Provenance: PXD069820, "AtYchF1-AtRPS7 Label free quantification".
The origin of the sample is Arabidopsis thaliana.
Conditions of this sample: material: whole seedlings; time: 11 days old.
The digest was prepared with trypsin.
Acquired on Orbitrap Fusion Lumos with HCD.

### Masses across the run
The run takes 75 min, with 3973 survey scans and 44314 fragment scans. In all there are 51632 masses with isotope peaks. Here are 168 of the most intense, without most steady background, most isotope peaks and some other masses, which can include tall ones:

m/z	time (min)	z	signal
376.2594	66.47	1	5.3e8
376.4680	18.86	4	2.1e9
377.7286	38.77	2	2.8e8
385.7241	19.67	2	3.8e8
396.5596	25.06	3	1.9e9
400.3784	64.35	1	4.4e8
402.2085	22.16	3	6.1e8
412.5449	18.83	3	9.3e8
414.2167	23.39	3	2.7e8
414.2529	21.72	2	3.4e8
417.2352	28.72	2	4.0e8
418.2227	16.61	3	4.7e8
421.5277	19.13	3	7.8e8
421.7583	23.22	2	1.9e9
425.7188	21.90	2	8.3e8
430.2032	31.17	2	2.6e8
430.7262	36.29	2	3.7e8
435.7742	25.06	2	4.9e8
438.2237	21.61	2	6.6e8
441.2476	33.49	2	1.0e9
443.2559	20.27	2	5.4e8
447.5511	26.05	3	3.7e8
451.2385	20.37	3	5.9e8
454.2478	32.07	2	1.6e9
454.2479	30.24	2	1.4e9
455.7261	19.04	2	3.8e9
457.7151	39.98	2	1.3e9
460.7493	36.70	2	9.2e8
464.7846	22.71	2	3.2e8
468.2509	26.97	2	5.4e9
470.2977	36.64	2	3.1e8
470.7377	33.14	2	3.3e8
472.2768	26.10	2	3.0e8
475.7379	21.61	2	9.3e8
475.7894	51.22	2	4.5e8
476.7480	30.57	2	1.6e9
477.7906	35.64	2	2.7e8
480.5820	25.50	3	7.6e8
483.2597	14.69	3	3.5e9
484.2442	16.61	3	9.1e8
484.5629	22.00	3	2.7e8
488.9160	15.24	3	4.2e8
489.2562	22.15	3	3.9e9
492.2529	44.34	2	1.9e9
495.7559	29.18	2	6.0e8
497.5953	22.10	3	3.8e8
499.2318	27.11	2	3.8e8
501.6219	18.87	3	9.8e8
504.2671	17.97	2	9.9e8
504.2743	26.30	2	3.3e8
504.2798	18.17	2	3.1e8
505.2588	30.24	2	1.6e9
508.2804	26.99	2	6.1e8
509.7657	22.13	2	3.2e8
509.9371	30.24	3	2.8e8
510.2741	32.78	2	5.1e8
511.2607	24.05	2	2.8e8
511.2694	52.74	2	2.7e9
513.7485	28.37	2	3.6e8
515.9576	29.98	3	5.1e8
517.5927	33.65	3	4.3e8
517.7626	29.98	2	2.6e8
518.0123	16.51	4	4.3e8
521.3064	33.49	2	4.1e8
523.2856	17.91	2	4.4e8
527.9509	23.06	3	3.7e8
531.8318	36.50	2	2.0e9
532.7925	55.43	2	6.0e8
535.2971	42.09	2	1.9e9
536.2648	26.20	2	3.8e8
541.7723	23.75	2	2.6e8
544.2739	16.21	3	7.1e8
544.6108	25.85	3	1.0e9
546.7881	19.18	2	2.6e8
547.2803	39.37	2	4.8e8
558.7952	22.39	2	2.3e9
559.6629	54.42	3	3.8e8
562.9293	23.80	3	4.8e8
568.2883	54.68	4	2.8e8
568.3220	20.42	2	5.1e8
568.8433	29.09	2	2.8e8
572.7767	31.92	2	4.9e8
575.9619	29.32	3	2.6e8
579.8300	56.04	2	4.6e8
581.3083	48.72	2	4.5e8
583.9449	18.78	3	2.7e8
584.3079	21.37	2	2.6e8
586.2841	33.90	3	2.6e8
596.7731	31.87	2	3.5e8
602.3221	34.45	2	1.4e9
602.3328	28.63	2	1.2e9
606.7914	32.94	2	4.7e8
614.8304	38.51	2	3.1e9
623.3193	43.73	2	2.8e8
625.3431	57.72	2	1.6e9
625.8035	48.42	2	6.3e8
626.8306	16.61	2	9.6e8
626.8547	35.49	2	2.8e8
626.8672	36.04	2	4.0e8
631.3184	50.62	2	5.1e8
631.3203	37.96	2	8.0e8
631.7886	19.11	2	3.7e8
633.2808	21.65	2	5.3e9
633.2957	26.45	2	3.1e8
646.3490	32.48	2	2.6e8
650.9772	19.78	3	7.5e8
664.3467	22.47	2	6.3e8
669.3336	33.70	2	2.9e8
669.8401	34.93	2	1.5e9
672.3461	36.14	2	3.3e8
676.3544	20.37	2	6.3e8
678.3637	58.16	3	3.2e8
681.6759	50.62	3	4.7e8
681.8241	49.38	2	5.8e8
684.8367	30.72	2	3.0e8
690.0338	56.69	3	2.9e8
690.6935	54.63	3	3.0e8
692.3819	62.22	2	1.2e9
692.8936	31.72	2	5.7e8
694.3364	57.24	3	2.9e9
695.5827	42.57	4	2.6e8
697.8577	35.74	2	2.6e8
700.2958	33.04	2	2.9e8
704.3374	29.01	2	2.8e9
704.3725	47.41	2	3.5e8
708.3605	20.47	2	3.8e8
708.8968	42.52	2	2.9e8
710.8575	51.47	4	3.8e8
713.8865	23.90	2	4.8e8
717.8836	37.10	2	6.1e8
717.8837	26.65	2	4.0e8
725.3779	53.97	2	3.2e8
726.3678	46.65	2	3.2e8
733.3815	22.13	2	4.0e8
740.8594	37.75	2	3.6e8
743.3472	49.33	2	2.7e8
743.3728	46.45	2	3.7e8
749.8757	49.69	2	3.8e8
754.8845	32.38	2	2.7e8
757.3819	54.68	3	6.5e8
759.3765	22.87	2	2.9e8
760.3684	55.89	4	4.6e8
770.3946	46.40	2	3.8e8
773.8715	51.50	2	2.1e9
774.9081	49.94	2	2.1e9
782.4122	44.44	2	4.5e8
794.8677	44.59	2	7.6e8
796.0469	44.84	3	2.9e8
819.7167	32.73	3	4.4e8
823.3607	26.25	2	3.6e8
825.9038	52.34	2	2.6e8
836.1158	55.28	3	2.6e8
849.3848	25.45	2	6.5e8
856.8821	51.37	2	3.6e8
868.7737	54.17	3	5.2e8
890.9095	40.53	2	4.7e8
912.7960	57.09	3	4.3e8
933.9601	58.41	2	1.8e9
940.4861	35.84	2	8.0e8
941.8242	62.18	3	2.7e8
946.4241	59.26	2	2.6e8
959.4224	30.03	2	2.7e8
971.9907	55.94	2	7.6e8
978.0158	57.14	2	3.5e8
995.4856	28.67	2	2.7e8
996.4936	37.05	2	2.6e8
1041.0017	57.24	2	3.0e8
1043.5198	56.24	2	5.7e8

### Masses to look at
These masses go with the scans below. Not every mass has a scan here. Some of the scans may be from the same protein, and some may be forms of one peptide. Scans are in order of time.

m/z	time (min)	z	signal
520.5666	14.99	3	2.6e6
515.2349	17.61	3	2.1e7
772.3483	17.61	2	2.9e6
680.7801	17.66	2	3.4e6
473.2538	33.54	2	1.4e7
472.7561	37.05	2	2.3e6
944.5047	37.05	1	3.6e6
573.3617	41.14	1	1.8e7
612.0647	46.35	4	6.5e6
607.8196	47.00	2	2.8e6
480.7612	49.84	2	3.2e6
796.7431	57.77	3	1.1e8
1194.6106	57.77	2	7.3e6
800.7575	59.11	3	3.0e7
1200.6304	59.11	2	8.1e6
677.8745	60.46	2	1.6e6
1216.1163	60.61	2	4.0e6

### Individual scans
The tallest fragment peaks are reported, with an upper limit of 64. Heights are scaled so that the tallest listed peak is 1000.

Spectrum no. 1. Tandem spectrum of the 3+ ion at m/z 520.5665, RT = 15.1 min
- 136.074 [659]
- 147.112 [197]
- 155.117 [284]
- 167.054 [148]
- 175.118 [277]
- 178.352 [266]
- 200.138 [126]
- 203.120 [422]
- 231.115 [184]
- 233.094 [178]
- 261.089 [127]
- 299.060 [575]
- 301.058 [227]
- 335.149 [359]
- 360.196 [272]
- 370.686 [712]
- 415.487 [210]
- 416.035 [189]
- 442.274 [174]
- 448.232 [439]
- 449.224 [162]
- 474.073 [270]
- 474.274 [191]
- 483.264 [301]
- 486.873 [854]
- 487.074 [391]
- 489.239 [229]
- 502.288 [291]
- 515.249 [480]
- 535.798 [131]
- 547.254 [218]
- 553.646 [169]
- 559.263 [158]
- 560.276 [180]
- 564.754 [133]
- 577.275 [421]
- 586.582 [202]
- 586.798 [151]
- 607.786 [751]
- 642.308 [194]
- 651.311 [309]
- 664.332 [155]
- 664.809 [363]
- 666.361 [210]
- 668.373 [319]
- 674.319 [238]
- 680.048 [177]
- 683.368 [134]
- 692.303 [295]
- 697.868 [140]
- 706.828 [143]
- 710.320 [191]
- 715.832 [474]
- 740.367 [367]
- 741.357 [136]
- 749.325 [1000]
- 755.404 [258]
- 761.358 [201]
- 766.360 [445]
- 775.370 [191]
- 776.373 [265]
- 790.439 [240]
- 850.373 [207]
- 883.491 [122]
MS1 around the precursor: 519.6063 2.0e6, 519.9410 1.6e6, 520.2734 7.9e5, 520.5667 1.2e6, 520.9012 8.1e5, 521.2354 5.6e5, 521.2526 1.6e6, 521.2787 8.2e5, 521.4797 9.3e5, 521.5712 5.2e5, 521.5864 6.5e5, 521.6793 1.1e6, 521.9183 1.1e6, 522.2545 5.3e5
Assigned peaks:
- 175.118: y1
- 335.149: y2
- 448.232: y3
- 577.275: y4
- 692.303: y5
- 749.325: y6
- 850.373: y7
- 200.138: b2
- 547.254: b5
- 710.320: b6
- 559.263: y4-H2O
- 136.074: imm(Y)
Match: AKAEM[Oxidation]YTGDEIC[Carbamidomethyl]R (99%)
Source protein: Uncharacterized protein (AXX17_At1g09210, A0A178W8C5)

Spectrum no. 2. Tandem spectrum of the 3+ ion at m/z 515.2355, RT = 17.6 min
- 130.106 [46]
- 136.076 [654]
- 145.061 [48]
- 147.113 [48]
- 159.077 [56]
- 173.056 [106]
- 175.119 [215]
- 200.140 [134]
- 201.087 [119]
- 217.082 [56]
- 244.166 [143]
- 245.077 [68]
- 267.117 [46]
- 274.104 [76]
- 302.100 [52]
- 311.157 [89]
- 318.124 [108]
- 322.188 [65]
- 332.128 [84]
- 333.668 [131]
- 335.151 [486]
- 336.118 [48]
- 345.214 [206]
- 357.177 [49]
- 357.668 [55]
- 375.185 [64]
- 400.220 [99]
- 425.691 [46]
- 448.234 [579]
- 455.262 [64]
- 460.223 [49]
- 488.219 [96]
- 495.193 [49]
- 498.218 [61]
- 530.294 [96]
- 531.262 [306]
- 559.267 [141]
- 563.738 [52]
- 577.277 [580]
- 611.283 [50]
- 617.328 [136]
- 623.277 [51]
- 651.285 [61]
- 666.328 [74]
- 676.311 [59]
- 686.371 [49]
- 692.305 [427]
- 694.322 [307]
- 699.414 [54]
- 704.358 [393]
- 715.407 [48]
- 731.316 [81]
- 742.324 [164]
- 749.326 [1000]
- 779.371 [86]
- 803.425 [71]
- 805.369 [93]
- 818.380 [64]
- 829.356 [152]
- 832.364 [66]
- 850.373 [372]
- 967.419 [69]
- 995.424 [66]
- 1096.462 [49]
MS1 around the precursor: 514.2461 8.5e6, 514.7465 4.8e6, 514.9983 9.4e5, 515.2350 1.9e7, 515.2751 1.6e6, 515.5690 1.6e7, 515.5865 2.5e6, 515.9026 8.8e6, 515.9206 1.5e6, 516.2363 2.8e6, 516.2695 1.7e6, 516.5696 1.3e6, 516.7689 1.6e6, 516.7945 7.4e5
Compared with scan 1, the neutral mass is about 15.99 Da lighter. The peaks in common include scan 1's b2, y1, y2, y3, y4, y5, y6 and y7. Shifted by that mass: that scan's b5 to 531.262, b6 to 694.322.
Assigned peaks:
- 175.119: y1
- 335.151: y2
- 448.234: y3
- 577.277: y4
- 692.305: y5
- 749.326: y6
- 850.373: y7
- 425.691: y7++
- 200.140: b2
- 400.220: b4
- 531.262: b5
- 694.322: b6
- 967.419: b9
- 1096.462: b10
- 318.124: y2-NH3
- 559.267: y4-H2O
- 731.316: y6-H2O
- 832.364: y7-H2O
- 995.424: y8-H2O
- 498.218: y8-H2O++
- 563.738: y9-H2O++
- 676.311: b6-H2O
- 666.328: a6
- 145.061: int. GD-CO
- 159.077: int. TG
- 173.056: int. GD
- 201.087: int. AE
- 217.082: int. DE-CO
- 245.077: int. DE
- 274.104: int. TGD
- 302.100: int. GDE
- 332.128: int. AEM
- 460.223: int. KAEM
- 495.193: int. AEMY
- 136.076: imm(Y)
Match: AKAEMYTGDEIC[Carbamidomethyl]R (99%)
Source protein: Uncharacterized protein (AXX17_At1g09210, A0A178W8C5)
Probable co-eluting peptide: FKDGYMVSSGQPTK (3+, m/z 515.59): y1 147.113, y3 345.214, y5 530.294, b5 611.283, y6 617.328, y7 704.358, b6 742.324, y8 803.425

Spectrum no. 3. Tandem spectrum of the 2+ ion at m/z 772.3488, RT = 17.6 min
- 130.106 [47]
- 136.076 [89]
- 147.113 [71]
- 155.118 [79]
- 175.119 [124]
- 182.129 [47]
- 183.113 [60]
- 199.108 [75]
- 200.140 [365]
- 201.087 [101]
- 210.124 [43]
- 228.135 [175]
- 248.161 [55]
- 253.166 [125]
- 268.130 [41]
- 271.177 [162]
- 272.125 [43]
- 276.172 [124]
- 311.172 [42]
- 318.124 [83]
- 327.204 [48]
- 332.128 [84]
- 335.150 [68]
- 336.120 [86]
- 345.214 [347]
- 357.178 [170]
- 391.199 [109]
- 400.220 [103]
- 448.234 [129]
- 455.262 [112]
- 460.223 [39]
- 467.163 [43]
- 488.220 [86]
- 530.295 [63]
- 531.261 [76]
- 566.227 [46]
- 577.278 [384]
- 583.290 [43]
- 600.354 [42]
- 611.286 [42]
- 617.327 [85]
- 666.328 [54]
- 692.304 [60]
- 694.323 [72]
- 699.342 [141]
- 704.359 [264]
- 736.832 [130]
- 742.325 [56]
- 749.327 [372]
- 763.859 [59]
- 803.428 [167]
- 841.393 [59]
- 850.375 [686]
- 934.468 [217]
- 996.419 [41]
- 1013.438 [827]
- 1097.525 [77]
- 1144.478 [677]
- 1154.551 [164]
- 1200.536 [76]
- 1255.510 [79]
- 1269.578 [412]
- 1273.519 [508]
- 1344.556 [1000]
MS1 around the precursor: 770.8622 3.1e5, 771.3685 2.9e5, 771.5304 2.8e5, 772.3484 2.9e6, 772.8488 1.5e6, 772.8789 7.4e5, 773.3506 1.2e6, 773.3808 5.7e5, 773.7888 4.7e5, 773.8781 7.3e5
The same neutral mass as scan 2, in a different charge state and at about the same time. Shared peaks include scan 2's b6, y1, y2, y3, y4, y5, y6 and y7.
Assigned peaks:
- 175.119: y1
- 335.150: y2
- 448.234: y3
- 577.278: y4
- 692.304: y5
- 749.327: y6
- 850.375: y7
- 1013.438: y8
- 1144.478: y9
- 1273.519: y10
- 1344.556: y11
- 736.832: y12++
- 200.140: b2
- 271.177: b3
- 400.220: b4
- 531.261: b5
- 694.323: b6
- 318.124: y2-NH3
- 996.419: y8-NH3
- 1255.510: y10-H2O
- 182.129: b2-H2O
- 183.113: b2-NH3
- 253.166: b3-H2O
- 666.328: a6
- 201.087: int. AE
- 332.128: int. AEM
- 460.223: int. KAEM
- 136.076: imm(Y)
Match: AKAEMYTGDEIC[Carbamidomethyl]R (99%)
Source protein: Uncharacterized protein (AXX17_At1g09210, A0A178W8C5)

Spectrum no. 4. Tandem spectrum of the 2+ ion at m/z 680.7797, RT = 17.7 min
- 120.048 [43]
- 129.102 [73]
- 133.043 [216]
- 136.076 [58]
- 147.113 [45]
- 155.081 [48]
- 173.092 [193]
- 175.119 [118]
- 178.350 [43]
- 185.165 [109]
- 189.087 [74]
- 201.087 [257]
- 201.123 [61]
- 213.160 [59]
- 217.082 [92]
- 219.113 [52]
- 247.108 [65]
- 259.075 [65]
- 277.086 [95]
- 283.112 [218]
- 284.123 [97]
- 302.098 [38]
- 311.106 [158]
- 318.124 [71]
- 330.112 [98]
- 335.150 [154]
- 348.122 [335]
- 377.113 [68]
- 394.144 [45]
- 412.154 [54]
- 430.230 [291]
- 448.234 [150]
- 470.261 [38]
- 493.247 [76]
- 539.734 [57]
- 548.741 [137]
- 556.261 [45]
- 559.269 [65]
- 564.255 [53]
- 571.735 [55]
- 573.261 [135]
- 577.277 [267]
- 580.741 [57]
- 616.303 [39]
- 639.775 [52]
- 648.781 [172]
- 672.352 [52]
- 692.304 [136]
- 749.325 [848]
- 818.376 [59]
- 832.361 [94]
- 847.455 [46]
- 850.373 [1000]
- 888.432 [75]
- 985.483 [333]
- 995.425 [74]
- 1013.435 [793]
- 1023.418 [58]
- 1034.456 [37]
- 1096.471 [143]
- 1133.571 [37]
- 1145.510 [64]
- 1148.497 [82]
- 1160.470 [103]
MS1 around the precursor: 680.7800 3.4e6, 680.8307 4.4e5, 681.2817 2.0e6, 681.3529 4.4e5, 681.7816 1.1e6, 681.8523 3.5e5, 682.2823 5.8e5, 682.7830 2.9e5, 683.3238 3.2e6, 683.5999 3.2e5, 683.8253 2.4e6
Against scan 1, the neutral mass is about 199.13 Da lighter. The peaks in common include scan 1's y1, y2, y3, y4, y5, y6 and y7. Moved by the same mass: that scan's b5 to 348.122 (b3 here).
Assigned peaks:
- 175.119: y1
- 335.150: y2
- 448.234: y3
- 577.277: y4
- 692.304: y5
- 749.325: y6
- 850.373: y7
- 1013.435: y8
- 1160.470: y9
- 580.741: y9++
- 201.087: b2
- 348.122: b3
- 318.124: y2-NH3
- 559.269: y4-H2O
- 832.361: y7-H2O
- 995.425: y8-H2O
- 1096.471: y9-CH4SO
- 548.741: y9-CH4SO++
- 571.735: y9-H2O++
- 284.123: b3-CH4SO
- 330.112: b3-H2O
- 173.092: a2
- 648.781: precursor-CH4SO++
- 259.075: int. EM[Oxidation]-H2O
- 277.086: int. EM[Oxidation]
- 283.112: int. M[Oxidation]Y-CO
- 302.098: int. GDE
- 311.106: int. M[Oxidation]Y
- 394.144: int. M[Oxidation]YT-H2O
- 412.154: int. M[Oxidation]YT
- 133.043: imm(C(cam))
- 136.076: imm(Y)
Match: AEM[Oxidation]YTGDEIC[Carbamidomethyl]R (99%)
Source protein: Uncharacterized protein (AXX17_At1g09210, A0A178W8C5)

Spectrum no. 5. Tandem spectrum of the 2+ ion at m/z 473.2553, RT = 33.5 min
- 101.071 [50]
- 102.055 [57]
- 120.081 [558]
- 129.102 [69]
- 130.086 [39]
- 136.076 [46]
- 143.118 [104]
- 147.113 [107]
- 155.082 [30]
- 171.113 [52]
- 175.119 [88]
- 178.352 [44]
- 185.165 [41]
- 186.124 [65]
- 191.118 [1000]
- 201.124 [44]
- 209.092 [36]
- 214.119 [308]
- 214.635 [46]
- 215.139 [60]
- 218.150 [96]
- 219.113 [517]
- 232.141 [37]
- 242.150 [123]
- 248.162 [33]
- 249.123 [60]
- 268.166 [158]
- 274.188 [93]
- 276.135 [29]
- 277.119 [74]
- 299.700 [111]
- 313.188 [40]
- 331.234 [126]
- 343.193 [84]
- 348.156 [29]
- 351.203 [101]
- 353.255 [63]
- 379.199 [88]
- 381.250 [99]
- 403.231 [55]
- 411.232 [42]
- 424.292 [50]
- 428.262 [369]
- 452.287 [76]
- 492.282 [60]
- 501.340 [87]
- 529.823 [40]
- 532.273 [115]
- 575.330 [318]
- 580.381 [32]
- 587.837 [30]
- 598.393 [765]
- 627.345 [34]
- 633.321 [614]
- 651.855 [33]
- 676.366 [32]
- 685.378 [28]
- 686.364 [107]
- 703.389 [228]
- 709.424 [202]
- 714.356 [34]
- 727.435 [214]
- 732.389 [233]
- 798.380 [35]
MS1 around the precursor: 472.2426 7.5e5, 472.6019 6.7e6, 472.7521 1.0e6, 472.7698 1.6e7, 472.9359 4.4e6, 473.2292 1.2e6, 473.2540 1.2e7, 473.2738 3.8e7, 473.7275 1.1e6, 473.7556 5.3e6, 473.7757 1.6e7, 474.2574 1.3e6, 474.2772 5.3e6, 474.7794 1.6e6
Assigned peaks:
- 175.119: y1
- 274.188: y2
- 403.231: y3
- 532.273: y4
- 633.321: y5
- 732.389: y6
- 214.119: b2
- 313.188: b3
- 186.124: a2
- 102.055: imm(E)
Match: [Carbamyl]-GLVTEEVR (80%)
Source protein: Uncharacterized protein (AXX17_At1g09210, A0A178W8C5), if the peptide is right

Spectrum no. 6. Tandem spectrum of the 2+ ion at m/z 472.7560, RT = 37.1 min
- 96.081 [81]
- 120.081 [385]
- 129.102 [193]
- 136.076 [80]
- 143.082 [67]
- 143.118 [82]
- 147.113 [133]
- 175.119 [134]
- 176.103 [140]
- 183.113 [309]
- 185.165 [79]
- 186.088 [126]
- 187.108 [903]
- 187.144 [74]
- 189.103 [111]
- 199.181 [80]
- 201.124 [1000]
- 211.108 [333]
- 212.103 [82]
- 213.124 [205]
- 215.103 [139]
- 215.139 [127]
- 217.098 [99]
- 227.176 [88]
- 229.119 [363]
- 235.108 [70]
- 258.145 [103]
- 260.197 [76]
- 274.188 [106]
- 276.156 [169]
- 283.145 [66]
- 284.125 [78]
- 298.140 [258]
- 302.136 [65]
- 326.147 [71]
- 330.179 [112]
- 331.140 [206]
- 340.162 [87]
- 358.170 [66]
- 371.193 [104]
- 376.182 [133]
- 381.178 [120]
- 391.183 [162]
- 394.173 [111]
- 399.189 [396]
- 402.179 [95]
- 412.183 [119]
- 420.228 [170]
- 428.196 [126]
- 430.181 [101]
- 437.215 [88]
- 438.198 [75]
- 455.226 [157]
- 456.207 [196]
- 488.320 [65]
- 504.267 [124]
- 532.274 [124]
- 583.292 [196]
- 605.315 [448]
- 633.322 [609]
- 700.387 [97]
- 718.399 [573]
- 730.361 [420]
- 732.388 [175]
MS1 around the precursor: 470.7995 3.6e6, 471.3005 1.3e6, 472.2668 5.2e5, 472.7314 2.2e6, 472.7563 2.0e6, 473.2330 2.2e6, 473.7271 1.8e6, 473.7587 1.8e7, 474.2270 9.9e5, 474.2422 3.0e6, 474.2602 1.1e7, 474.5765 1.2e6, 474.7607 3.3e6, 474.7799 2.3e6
Assigned peaks:
- 175.119: y1
- 274.188: y2
- 532.274: y4
- 633.322: y5
- 732.388: y6
- 213.124: b2
Match: [Acetyl]-GLVTEEVR (90%)
Source protein: Uncharacterized protein (AXX17_At1g09210, A0A178W8C5)

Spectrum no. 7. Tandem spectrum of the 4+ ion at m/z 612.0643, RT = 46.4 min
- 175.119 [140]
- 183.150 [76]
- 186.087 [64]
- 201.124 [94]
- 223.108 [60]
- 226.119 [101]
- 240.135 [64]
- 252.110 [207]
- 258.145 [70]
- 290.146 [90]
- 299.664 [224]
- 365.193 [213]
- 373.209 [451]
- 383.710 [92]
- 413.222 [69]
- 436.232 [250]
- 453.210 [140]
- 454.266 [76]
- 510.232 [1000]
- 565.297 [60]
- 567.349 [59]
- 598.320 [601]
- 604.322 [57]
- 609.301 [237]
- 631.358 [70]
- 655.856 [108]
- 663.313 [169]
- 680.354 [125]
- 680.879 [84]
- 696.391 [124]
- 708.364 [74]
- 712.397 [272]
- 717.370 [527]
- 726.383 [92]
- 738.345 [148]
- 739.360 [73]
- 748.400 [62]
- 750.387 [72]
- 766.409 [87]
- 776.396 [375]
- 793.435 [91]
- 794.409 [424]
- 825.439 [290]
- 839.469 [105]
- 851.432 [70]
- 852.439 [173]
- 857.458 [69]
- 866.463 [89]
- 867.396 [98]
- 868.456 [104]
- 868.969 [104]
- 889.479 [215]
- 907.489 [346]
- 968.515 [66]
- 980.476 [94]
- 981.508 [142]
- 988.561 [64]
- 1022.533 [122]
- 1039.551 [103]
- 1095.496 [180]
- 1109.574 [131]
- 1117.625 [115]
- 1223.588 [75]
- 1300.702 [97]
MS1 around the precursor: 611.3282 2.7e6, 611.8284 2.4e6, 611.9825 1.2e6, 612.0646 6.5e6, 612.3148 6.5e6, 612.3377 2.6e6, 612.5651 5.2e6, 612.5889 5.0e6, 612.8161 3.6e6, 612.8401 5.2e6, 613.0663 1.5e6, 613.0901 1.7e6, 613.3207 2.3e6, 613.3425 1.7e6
Assigned peaks:
- 175.119: y1
- 290.146: y2
- 453.210: y3
- 510.232: y4
- 609.301: y5
- 738.345: y6
- 867.396: y7
- 980.476: y8
- 1095.496: y9
- 1223.588: y10
- 717.370: y12++
- 1109.574: b10
- 968.515: b17++
- 708.364: y12-H2O++
- 454.266: int. PLKD
- 567.349: int. PLKDI
- 696.391: int. PLKDIE
Match: [Carbamidomethyl]-EISMPNGLLPLKDIEEVGYDR (65%) or E[Carbamidomethyl]ISMPNGLLPLKDIEEVGYDR (5%)
Localization is not certain.
Source protein: Uncharacterized protein (AXX17_At1g09210, A0A178W8C5), if the peptide is right

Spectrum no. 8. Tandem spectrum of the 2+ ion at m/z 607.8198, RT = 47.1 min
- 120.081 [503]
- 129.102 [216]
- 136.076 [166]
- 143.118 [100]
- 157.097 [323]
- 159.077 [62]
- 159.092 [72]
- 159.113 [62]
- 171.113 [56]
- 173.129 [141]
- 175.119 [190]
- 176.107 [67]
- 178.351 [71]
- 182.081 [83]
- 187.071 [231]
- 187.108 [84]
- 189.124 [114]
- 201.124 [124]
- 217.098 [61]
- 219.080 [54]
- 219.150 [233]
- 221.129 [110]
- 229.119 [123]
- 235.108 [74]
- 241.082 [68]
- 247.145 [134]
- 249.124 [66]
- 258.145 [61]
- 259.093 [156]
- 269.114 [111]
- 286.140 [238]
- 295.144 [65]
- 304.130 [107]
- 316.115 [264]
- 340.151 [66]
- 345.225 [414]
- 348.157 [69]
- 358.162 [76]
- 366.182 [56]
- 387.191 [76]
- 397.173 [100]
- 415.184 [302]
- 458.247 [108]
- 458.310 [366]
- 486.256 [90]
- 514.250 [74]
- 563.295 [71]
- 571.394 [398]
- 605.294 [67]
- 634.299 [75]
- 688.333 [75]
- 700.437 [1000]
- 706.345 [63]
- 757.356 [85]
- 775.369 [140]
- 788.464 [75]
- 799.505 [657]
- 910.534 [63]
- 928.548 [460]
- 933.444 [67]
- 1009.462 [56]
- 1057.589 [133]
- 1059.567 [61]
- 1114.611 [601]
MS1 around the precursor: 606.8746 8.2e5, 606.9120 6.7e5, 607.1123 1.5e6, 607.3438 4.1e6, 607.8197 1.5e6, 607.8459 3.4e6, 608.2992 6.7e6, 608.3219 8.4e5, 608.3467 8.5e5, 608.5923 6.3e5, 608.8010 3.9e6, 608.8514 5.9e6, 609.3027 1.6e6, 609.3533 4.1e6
Assigned peaks: no assignments
Match: none found

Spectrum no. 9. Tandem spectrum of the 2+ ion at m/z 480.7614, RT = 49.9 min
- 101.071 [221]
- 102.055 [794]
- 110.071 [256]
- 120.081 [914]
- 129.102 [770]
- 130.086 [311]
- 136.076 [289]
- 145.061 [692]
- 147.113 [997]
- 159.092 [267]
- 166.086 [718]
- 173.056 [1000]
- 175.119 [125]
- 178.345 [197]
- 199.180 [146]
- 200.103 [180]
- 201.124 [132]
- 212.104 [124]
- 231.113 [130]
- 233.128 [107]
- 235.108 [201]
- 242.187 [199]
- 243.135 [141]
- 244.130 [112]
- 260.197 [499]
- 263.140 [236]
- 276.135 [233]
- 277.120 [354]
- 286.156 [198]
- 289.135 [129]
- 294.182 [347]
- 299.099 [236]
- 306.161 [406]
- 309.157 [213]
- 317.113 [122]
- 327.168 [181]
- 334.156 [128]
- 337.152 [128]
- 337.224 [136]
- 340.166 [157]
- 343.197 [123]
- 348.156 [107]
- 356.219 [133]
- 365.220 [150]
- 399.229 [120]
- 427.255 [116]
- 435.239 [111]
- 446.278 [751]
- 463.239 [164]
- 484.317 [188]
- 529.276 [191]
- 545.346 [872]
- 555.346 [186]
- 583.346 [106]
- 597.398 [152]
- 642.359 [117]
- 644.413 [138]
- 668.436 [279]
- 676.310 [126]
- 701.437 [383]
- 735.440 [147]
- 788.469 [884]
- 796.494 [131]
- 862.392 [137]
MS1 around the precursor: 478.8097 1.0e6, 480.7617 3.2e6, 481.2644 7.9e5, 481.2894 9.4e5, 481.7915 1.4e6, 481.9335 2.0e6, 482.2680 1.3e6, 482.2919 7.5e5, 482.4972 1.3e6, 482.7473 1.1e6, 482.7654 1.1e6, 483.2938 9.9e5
Assigned peaks:
- 147.113: y1
- 260.197: y2
- 446.278: y3
- 545.346: y4
- 644.413: y5
- 701.437: y6
- 788.469: y7
- 173.056: b1
- 317.113: b3
- 129.102: y1-H2O
- 130.086: y1-NH3
- 242.187: y2-H2O
- 299.099: b3-H2O
- 145.061: a1
- 244.130: int. SGV
- 343.197: int. SGVV
- 102.055: imm(E)
- 159.092: imm(W)
Match: [Carbamyl]-ESGVVWLK (90%)
Source protein: Uncharacterized protein (AXX17_At1g09210, A0A178W8C5)

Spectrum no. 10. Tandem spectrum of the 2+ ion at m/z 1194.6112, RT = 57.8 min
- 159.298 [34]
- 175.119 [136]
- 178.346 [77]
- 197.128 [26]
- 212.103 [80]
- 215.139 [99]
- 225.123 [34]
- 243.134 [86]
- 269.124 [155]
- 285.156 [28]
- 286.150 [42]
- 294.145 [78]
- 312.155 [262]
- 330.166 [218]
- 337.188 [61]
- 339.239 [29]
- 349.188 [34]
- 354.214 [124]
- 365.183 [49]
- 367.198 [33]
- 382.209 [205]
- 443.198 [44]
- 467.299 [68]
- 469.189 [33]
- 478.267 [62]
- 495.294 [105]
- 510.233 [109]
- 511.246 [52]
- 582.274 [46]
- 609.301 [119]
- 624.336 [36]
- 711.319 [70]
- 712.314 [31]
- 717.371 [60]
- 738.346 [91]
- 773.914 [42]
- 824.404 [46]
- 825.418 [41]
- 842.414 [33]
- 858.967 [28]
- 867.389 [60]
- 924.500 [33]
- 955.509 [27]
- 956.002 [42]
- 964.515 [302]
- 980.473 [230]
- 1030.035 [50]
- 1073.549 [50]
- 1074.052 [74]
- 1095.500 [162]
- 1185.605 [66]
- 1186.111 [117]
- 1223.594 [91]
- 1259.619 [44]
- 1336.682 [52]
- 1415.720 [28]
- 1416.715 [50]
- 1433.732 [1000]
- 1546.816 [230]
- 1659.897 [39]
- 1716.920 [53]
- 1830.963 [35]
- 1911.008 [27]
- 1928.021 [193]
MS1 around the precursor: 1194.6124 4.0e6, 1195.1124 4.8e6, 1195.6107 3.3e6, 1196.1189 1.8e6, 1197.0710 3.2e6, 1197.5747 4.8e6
Assigned peaks:
- 175.119: y1
- 510.233: y4
- 609.301: y5
- 738.346: y6
- 867.389: y7
- 980.473: y8
- 1095.500: y9
- 1223.594: y10
- 1336.682: y11
- 1433.732: y12
- 717.371: y12++
- 1546.816: y13
- 773.914: y13++
- 1659.897: y14
- 1716.920: y15
- 858.967: y15++
- 1830.963: y16
- 1928.021: y17
- 964.515: y17++
- 1030.035: y18++
- 1073.549: y19++
- 243.134: b2
- 330.166: b3
- 842.414: b8
- 1415.720: y12-H2O
- 1416.715: y12-NH3
- 1911.008: y17-NH3
- 956.002: y17-NH3++
- 225.123: b2-H2O
- 312.155: b3-H2O
- 443.198: b4-H2O
- 711.319: b7-H2O
- 824.404: b8-H2O
- 215.139: a2
- 1185.605: precursor-H2O++
- 1186.111: precursor-NH3++
- 212.103: int. PN
- 269.124: int. PNG
- 285.156: int. NGL
- 339.239: int. PLK
- 382.209: int. PNGL
- 495.294: int. PNGLL
- 1074.052: y19++ M+1
Match: EISMPNGLLPLKDIEEVGYDR (99%)
Source protein: Uncharacterized protein (AXX17_At1g09210, A0A178W8C5)

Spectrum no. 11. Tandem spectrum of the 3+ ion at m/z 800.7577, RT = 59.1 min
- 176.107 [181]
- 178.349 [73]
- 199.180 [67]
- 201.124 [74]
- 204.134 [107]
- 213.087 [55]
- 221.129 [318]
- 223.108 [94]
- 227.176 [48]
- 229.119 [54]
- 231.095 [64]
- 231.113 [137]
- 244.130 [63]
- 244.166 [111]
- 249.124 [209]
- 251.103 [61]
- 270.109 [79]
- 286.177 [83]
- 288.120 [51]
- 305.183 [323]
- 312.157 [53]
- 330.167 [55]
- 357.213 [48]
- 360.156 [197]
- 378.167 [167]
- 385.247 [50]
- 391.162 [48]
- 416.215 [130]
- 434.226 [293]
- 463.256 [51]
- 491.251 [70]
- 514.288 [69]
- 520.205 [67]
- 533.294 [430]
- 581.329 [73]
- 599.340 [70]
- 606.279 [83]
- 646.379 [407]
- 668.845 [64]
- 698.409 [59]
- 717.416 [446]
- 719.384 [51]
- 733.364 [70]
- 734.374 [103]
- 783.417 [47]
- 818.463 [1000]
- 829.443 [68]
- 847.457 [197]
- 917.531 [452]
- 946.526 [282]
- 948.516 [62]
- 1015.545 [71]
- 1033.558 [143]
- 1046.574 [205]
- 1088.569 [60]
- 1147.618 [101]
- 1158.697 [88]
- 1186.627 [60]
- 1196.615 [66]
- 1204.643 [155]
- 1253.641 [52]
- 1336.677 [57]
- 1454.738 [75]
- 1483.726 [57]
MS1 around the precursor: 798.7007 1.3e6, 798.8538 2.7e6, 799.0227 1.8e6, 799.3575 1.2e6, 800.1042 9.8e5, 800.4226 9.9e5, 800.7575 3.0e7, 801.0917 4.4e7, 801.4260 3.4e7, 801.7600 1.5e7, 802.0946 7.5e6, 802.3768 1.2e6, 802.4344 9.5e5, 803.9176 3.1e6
Assigned peaks:
- 204.134: y2
- 305.183: y3
- 434.226: y4
- 533.294: y5
- 646.379: y6
- 717.416: y7
- 818.463: y8
- 917.531: y9
- 1046.574: y10
- 1147.618: y11
- 1204.643: y12
- 1454.738: y14
- 249.124: b2
- 378.167: b3
- 491.251: b4
- 606.279: b5
- 734.374: b6
- 847.457: b7
- 946.526: b8
- 1033.558: b9
- 1196.615: b10
- 1253.641: b11
- 1483.726: b13
- 416.215: y4-H2O
- 1186.627: y12-H2O
- 231.113: b2-H2O
- 360.156: b3-H2O
- 829.443: b7-H2O
- 1015.545: b9-H2O
- 1336.677: b12-H2O
- 668.845: b12-H2O++
- 733.364: b13-H2O++
- 221.129: a2
- 463.256: a4
- 201.124: int. VT
- 223.108: int. SY-CO
- 229.119: int. ID
- 244.130: int. DK
- 251.103: int. SY
- 270.109: int. GTE-H2O
- 286.177: int. TAI
- 288.120: int. GTE
- 312.157: int. TEV-H2O
- 330.167: int. TEV
- 357.213: int. IDK
- 385.247: int. VTAI
Match: FTEIDKLVSYGTEVTAIVETGK (99%)
Source protein: Uncharacterized protein (AXX17_At1g09210, A0A178W8C5)

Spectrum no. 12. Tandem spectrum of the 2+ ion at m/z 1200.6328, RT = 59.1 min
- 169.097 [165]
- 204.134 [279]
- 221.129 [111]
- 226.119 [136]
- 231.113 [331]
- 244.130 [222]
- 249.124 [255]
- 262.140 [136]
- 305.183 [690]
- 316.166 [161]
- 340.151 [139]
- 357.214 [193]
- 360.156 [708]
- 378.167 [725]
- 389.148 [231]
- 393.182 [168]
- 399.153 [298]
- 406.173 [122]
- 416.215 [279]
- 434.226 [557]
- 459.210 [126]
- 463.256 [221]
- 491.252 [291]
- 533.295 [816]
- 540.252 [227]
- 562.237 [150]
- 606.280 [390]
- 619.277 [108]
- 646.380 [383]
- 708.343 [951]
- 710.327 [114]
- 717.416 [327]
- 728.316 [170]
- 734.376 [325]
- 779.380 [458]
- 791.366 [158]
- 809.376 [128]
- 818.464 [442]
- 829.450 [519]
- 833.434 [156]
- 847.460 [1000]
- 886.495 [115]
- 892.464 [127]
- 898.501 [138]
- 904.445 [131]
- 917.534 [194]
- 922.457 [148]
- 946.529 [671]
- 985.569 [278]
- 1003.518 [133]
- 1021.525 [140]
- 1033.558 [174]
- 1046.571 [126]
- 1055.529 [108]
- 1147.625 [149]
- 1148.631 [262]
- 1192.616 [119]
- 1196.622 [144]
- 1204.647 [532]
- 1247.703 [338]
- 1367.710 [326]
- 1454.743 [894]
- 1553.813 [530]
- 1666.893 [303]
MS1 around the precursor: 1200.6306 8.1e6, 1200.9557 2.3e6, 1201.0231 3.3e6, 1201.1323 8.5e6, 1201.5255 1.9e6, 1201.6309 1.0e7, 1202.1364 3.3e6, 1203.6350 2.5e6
The same neutral mass as scan 11, at another charge and at about the same time. The peaks in common include that scan's y6, y7, y8, y9, y10, y11, y12 and y14.
Assigned peaks:
- 204.134: y2
- 305.183: y3
- 434.226: y4
- 533.295: y5
- 646.380: y6
- 717.416: y7
- 818.464: y8
- 917.534: y9
- 1046.571: y10
- 1147.625: y11
- 1204.647: y12
- 1367.710: y13
- 1454.743: y14
- 1553.813: y15
- 1666.893: y16
- 249.124: b2
- 378.167: b3
- 491.252: b4
- 606.280: b5
- 734.376: b6
- 847.460: b7
- 946.529: b8
- 1033.558: b9
- 1196.622: b10
- 416.215: y4-H2O
- 231.113: b2-H2O
- 360.156: b3-H2O
- 829.450: b7-H2O
- 221.129: a2
- 463.256: a4
- 244.130: int. DK
- 357.214: int. IDK
- 459.210: int. TEID
Match: FTEIDKLVSYGTEVTAIVETGK (99%)
Source protein: Uncharacterized protein (AXX17_At1g09210, A0A178W8C5)

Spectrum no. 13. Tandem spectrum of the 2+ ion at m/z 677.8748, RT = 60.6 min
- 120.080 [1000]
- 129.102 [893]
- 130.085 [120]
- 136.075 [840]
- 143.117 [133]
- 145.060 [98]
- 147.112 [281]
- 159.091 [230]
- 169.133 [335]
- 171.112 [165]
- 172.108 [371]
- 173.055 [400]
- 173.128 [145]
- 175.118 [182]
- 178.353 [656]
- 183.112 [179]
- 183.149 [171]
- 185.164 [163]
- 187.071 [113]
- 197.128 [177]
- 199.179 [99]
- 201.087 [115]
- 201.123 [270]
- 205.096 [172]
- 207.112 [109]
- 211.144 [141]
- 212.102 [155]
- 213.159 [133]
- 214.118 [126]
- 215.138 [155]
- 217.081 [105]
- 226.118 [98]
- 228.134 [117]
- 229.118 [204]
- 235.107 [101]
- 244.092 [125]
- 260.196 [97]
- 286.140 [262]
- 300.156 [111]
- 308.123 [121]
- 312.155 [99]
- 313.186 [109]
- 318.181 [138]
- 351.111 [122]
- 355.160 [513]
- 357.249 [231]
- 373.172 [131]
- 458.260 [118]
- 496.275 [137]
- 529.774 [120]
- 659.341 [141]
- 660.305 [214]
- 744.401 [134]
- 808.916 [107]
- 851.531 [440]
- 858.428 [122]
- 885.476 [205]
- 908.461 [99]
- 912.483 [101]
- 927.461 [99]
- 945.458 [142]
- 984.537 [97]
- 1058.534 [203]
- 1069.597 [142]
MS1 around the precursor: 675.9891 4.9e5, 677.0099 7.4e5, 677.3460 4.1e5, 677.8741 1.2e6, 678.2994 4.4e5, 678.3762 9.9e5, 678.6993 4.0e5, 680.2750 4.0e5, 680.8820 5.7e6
Assigned peaks:
- 147.112: y1
- 260.196: y2
- 357.249: y3
- 851.531: y8
- 1069.597: y10
- 173.055: b1
- 286.140: b2
- 373.172: b3
- 129.102: y1-H2O
- 130.085: y1-NH3
- 355.160: b3-H2O
- 145.060: a1
Match: [Carbamyl]-EISMPNGLLPLK (90%)
Source protein: Uncharacterized protein (AXX17_At1g09210, A0A178W8C5)

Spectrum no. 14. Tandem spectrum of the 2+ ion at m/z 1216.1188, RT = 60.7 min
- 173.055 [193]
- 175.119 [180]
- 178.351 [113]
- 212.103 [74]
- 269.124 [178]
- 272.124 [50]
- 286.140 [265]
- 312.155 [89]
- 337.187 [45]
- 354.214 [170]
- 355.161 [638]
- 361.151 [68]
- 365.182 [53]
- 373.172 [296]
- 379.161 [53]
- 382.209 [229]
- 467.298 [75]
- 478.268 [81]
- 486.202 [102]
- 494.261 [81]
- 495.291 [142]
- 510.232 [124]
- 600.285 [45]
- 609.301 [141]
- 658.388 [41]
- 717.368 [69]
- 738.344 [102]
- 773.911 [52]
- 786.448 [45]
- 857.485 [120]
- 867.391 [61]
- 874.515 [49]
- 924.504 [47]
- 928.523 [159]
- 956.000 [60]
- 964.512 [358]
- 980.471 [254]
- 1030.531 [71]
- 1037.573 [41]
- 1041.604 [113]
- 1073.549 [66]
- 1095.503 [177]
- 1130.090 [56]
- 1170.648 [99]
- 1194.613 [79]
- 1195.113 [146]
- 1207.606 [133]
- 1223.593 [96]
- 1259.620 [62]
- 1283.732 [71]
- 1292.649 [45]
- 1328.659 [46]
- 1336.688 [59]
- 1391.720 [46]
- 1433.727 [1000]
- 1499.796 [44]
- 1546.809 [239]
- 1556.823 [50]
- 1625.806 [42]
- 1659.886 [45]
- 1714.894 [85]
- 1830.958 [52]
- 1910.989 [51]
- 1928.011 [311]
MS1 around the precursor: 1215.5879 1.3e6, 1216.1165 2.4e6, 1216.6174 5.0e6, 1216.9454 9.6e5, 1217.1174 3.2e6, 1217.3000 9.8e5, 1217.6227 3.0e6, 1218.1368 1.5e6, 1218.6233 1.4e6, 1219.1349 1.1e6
Against scan 10, this peptide measures about 43.02 Da heavier. Recurring here: that scan's y12++, y13, y13++, y14, y16, y17, y17++ and y19++. Shifted by that mass: scan 10's b2 to 286.140, b3 to 373.172.
Assigned peaks:
- 175.119: y1
- 510.232: y4
- 609.301: y5
- 738.344: y6
- 867.391: y7
- 980.471: y8
- 1095.503: y9
- 1223.593: y10
- 1336.688: y11
- 1433.727: y12
- 717.368: y12++
- 1546.809: y13
- 773.911: y13++
- 1659.886: y14
- 1830.958: y16
- 1928.011: y17
- 964.512: y17++
- 1073.549: y19++
- 1130.090: y20++
- 173.055: b1
- 286.140: b2
- 373.172: b3
- 1910.989: y17-NH3
- 956.000: y17-NH3++
- 355.161: b3-H2O
- 486.202: b4-H2O
- 1207.606: precursor-NH3++
- 212.103: int. PN
- 269.124: int. PNG
- 382.209: int. PNGL
- 495.291: int. PNGLL
Match: [Carbamyl]-EISMPNGLLPLKDIEEVGYDR (90%)
Source protein: Uncharacterized protein (AXX17_At1g09210, A0A178W8C5)

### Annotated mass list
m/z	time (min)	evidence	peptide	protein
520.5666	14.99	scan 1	AKAEM[Oxidation]YTGDEIC[Carbamidomethyl]R	Uncharacterized protein (A0A178W8C5)
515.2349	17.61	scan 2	AKAEMYTGDEIC[Carbamidomethyl]R	Uncharacterized protein (A0A178W8C5)
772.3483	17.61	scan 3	AKAEMYTGDEIC[Carbamidomethyl]R	Uncharacterized protein (A0A178W8C5)
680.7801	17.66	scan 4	AEM[Oxidation]YTGDEIC[Carbamidomethyl]R	Uncharacterized protein (A0A178W8C5)
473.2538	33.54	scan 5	[Carbamyl]-GLVTEEVR (uncertain)	Uncharacterized protein (A0A178W8C5), if the peptide is right
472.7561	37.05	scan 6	[Acetyl]-GLVTEEVR	Uncharacterized protein (A0A178W8C5)
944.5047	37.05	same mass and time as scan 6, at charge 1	[Acetyl]-GLVTEEVR	Uncharacterized protein (A0A178W8C5)
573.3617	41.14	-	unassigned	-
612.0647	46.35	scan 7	[Carbamidomethyl]-EISMPNGLLPLKDIEEVGYDR (uncertain)	Uncharacterized protein (A0A178W8C5), if the peptide is right
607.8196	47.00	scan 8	unassigned	-
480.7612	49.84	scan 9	[Carbamyl]-ESGVVWLK	Uncharacterized protein (A0A178W8C5)
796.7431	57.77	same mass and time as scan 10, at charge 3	EISMPNGLLPLKDIEEVGYDR	Uncharacterized protein (A0A178W8C5)
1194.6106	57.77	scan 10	EISMPNGLLPLKDIEEVGYDR	Uncharacterized protein (A0A178W8C5)
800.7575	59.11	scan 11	FTEIDKLVSYGTEVTAIVETGK	Uncharacterized protein (A0A178W8C5)
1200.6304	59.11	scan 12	FTEIDKLVSYGTEVTAIVETGK	Uncharacterized protein (A0A178W8C5)
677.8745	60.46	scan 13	[Carbamyl]-EISMPNGLLPLK	Uncharacterized protein (A0A178W8C5)
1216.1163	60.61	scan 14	[Carbamyl]-EISMPNGLLPLKDIEEVGYDR	Uncharacterized protein (A0A178W8C5)

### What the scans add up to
- Scans 1, 2, 3, 4, 6, 9, 10, 11, 12, 13 and 14: 7 peptides of Uncharacterized protein (AXX17_At1g09210, A0A178W8C5). These scans cover residues 2-22, 31-59 and 68-89 of its 179 residues. Scans 5 and 7 may belong here too.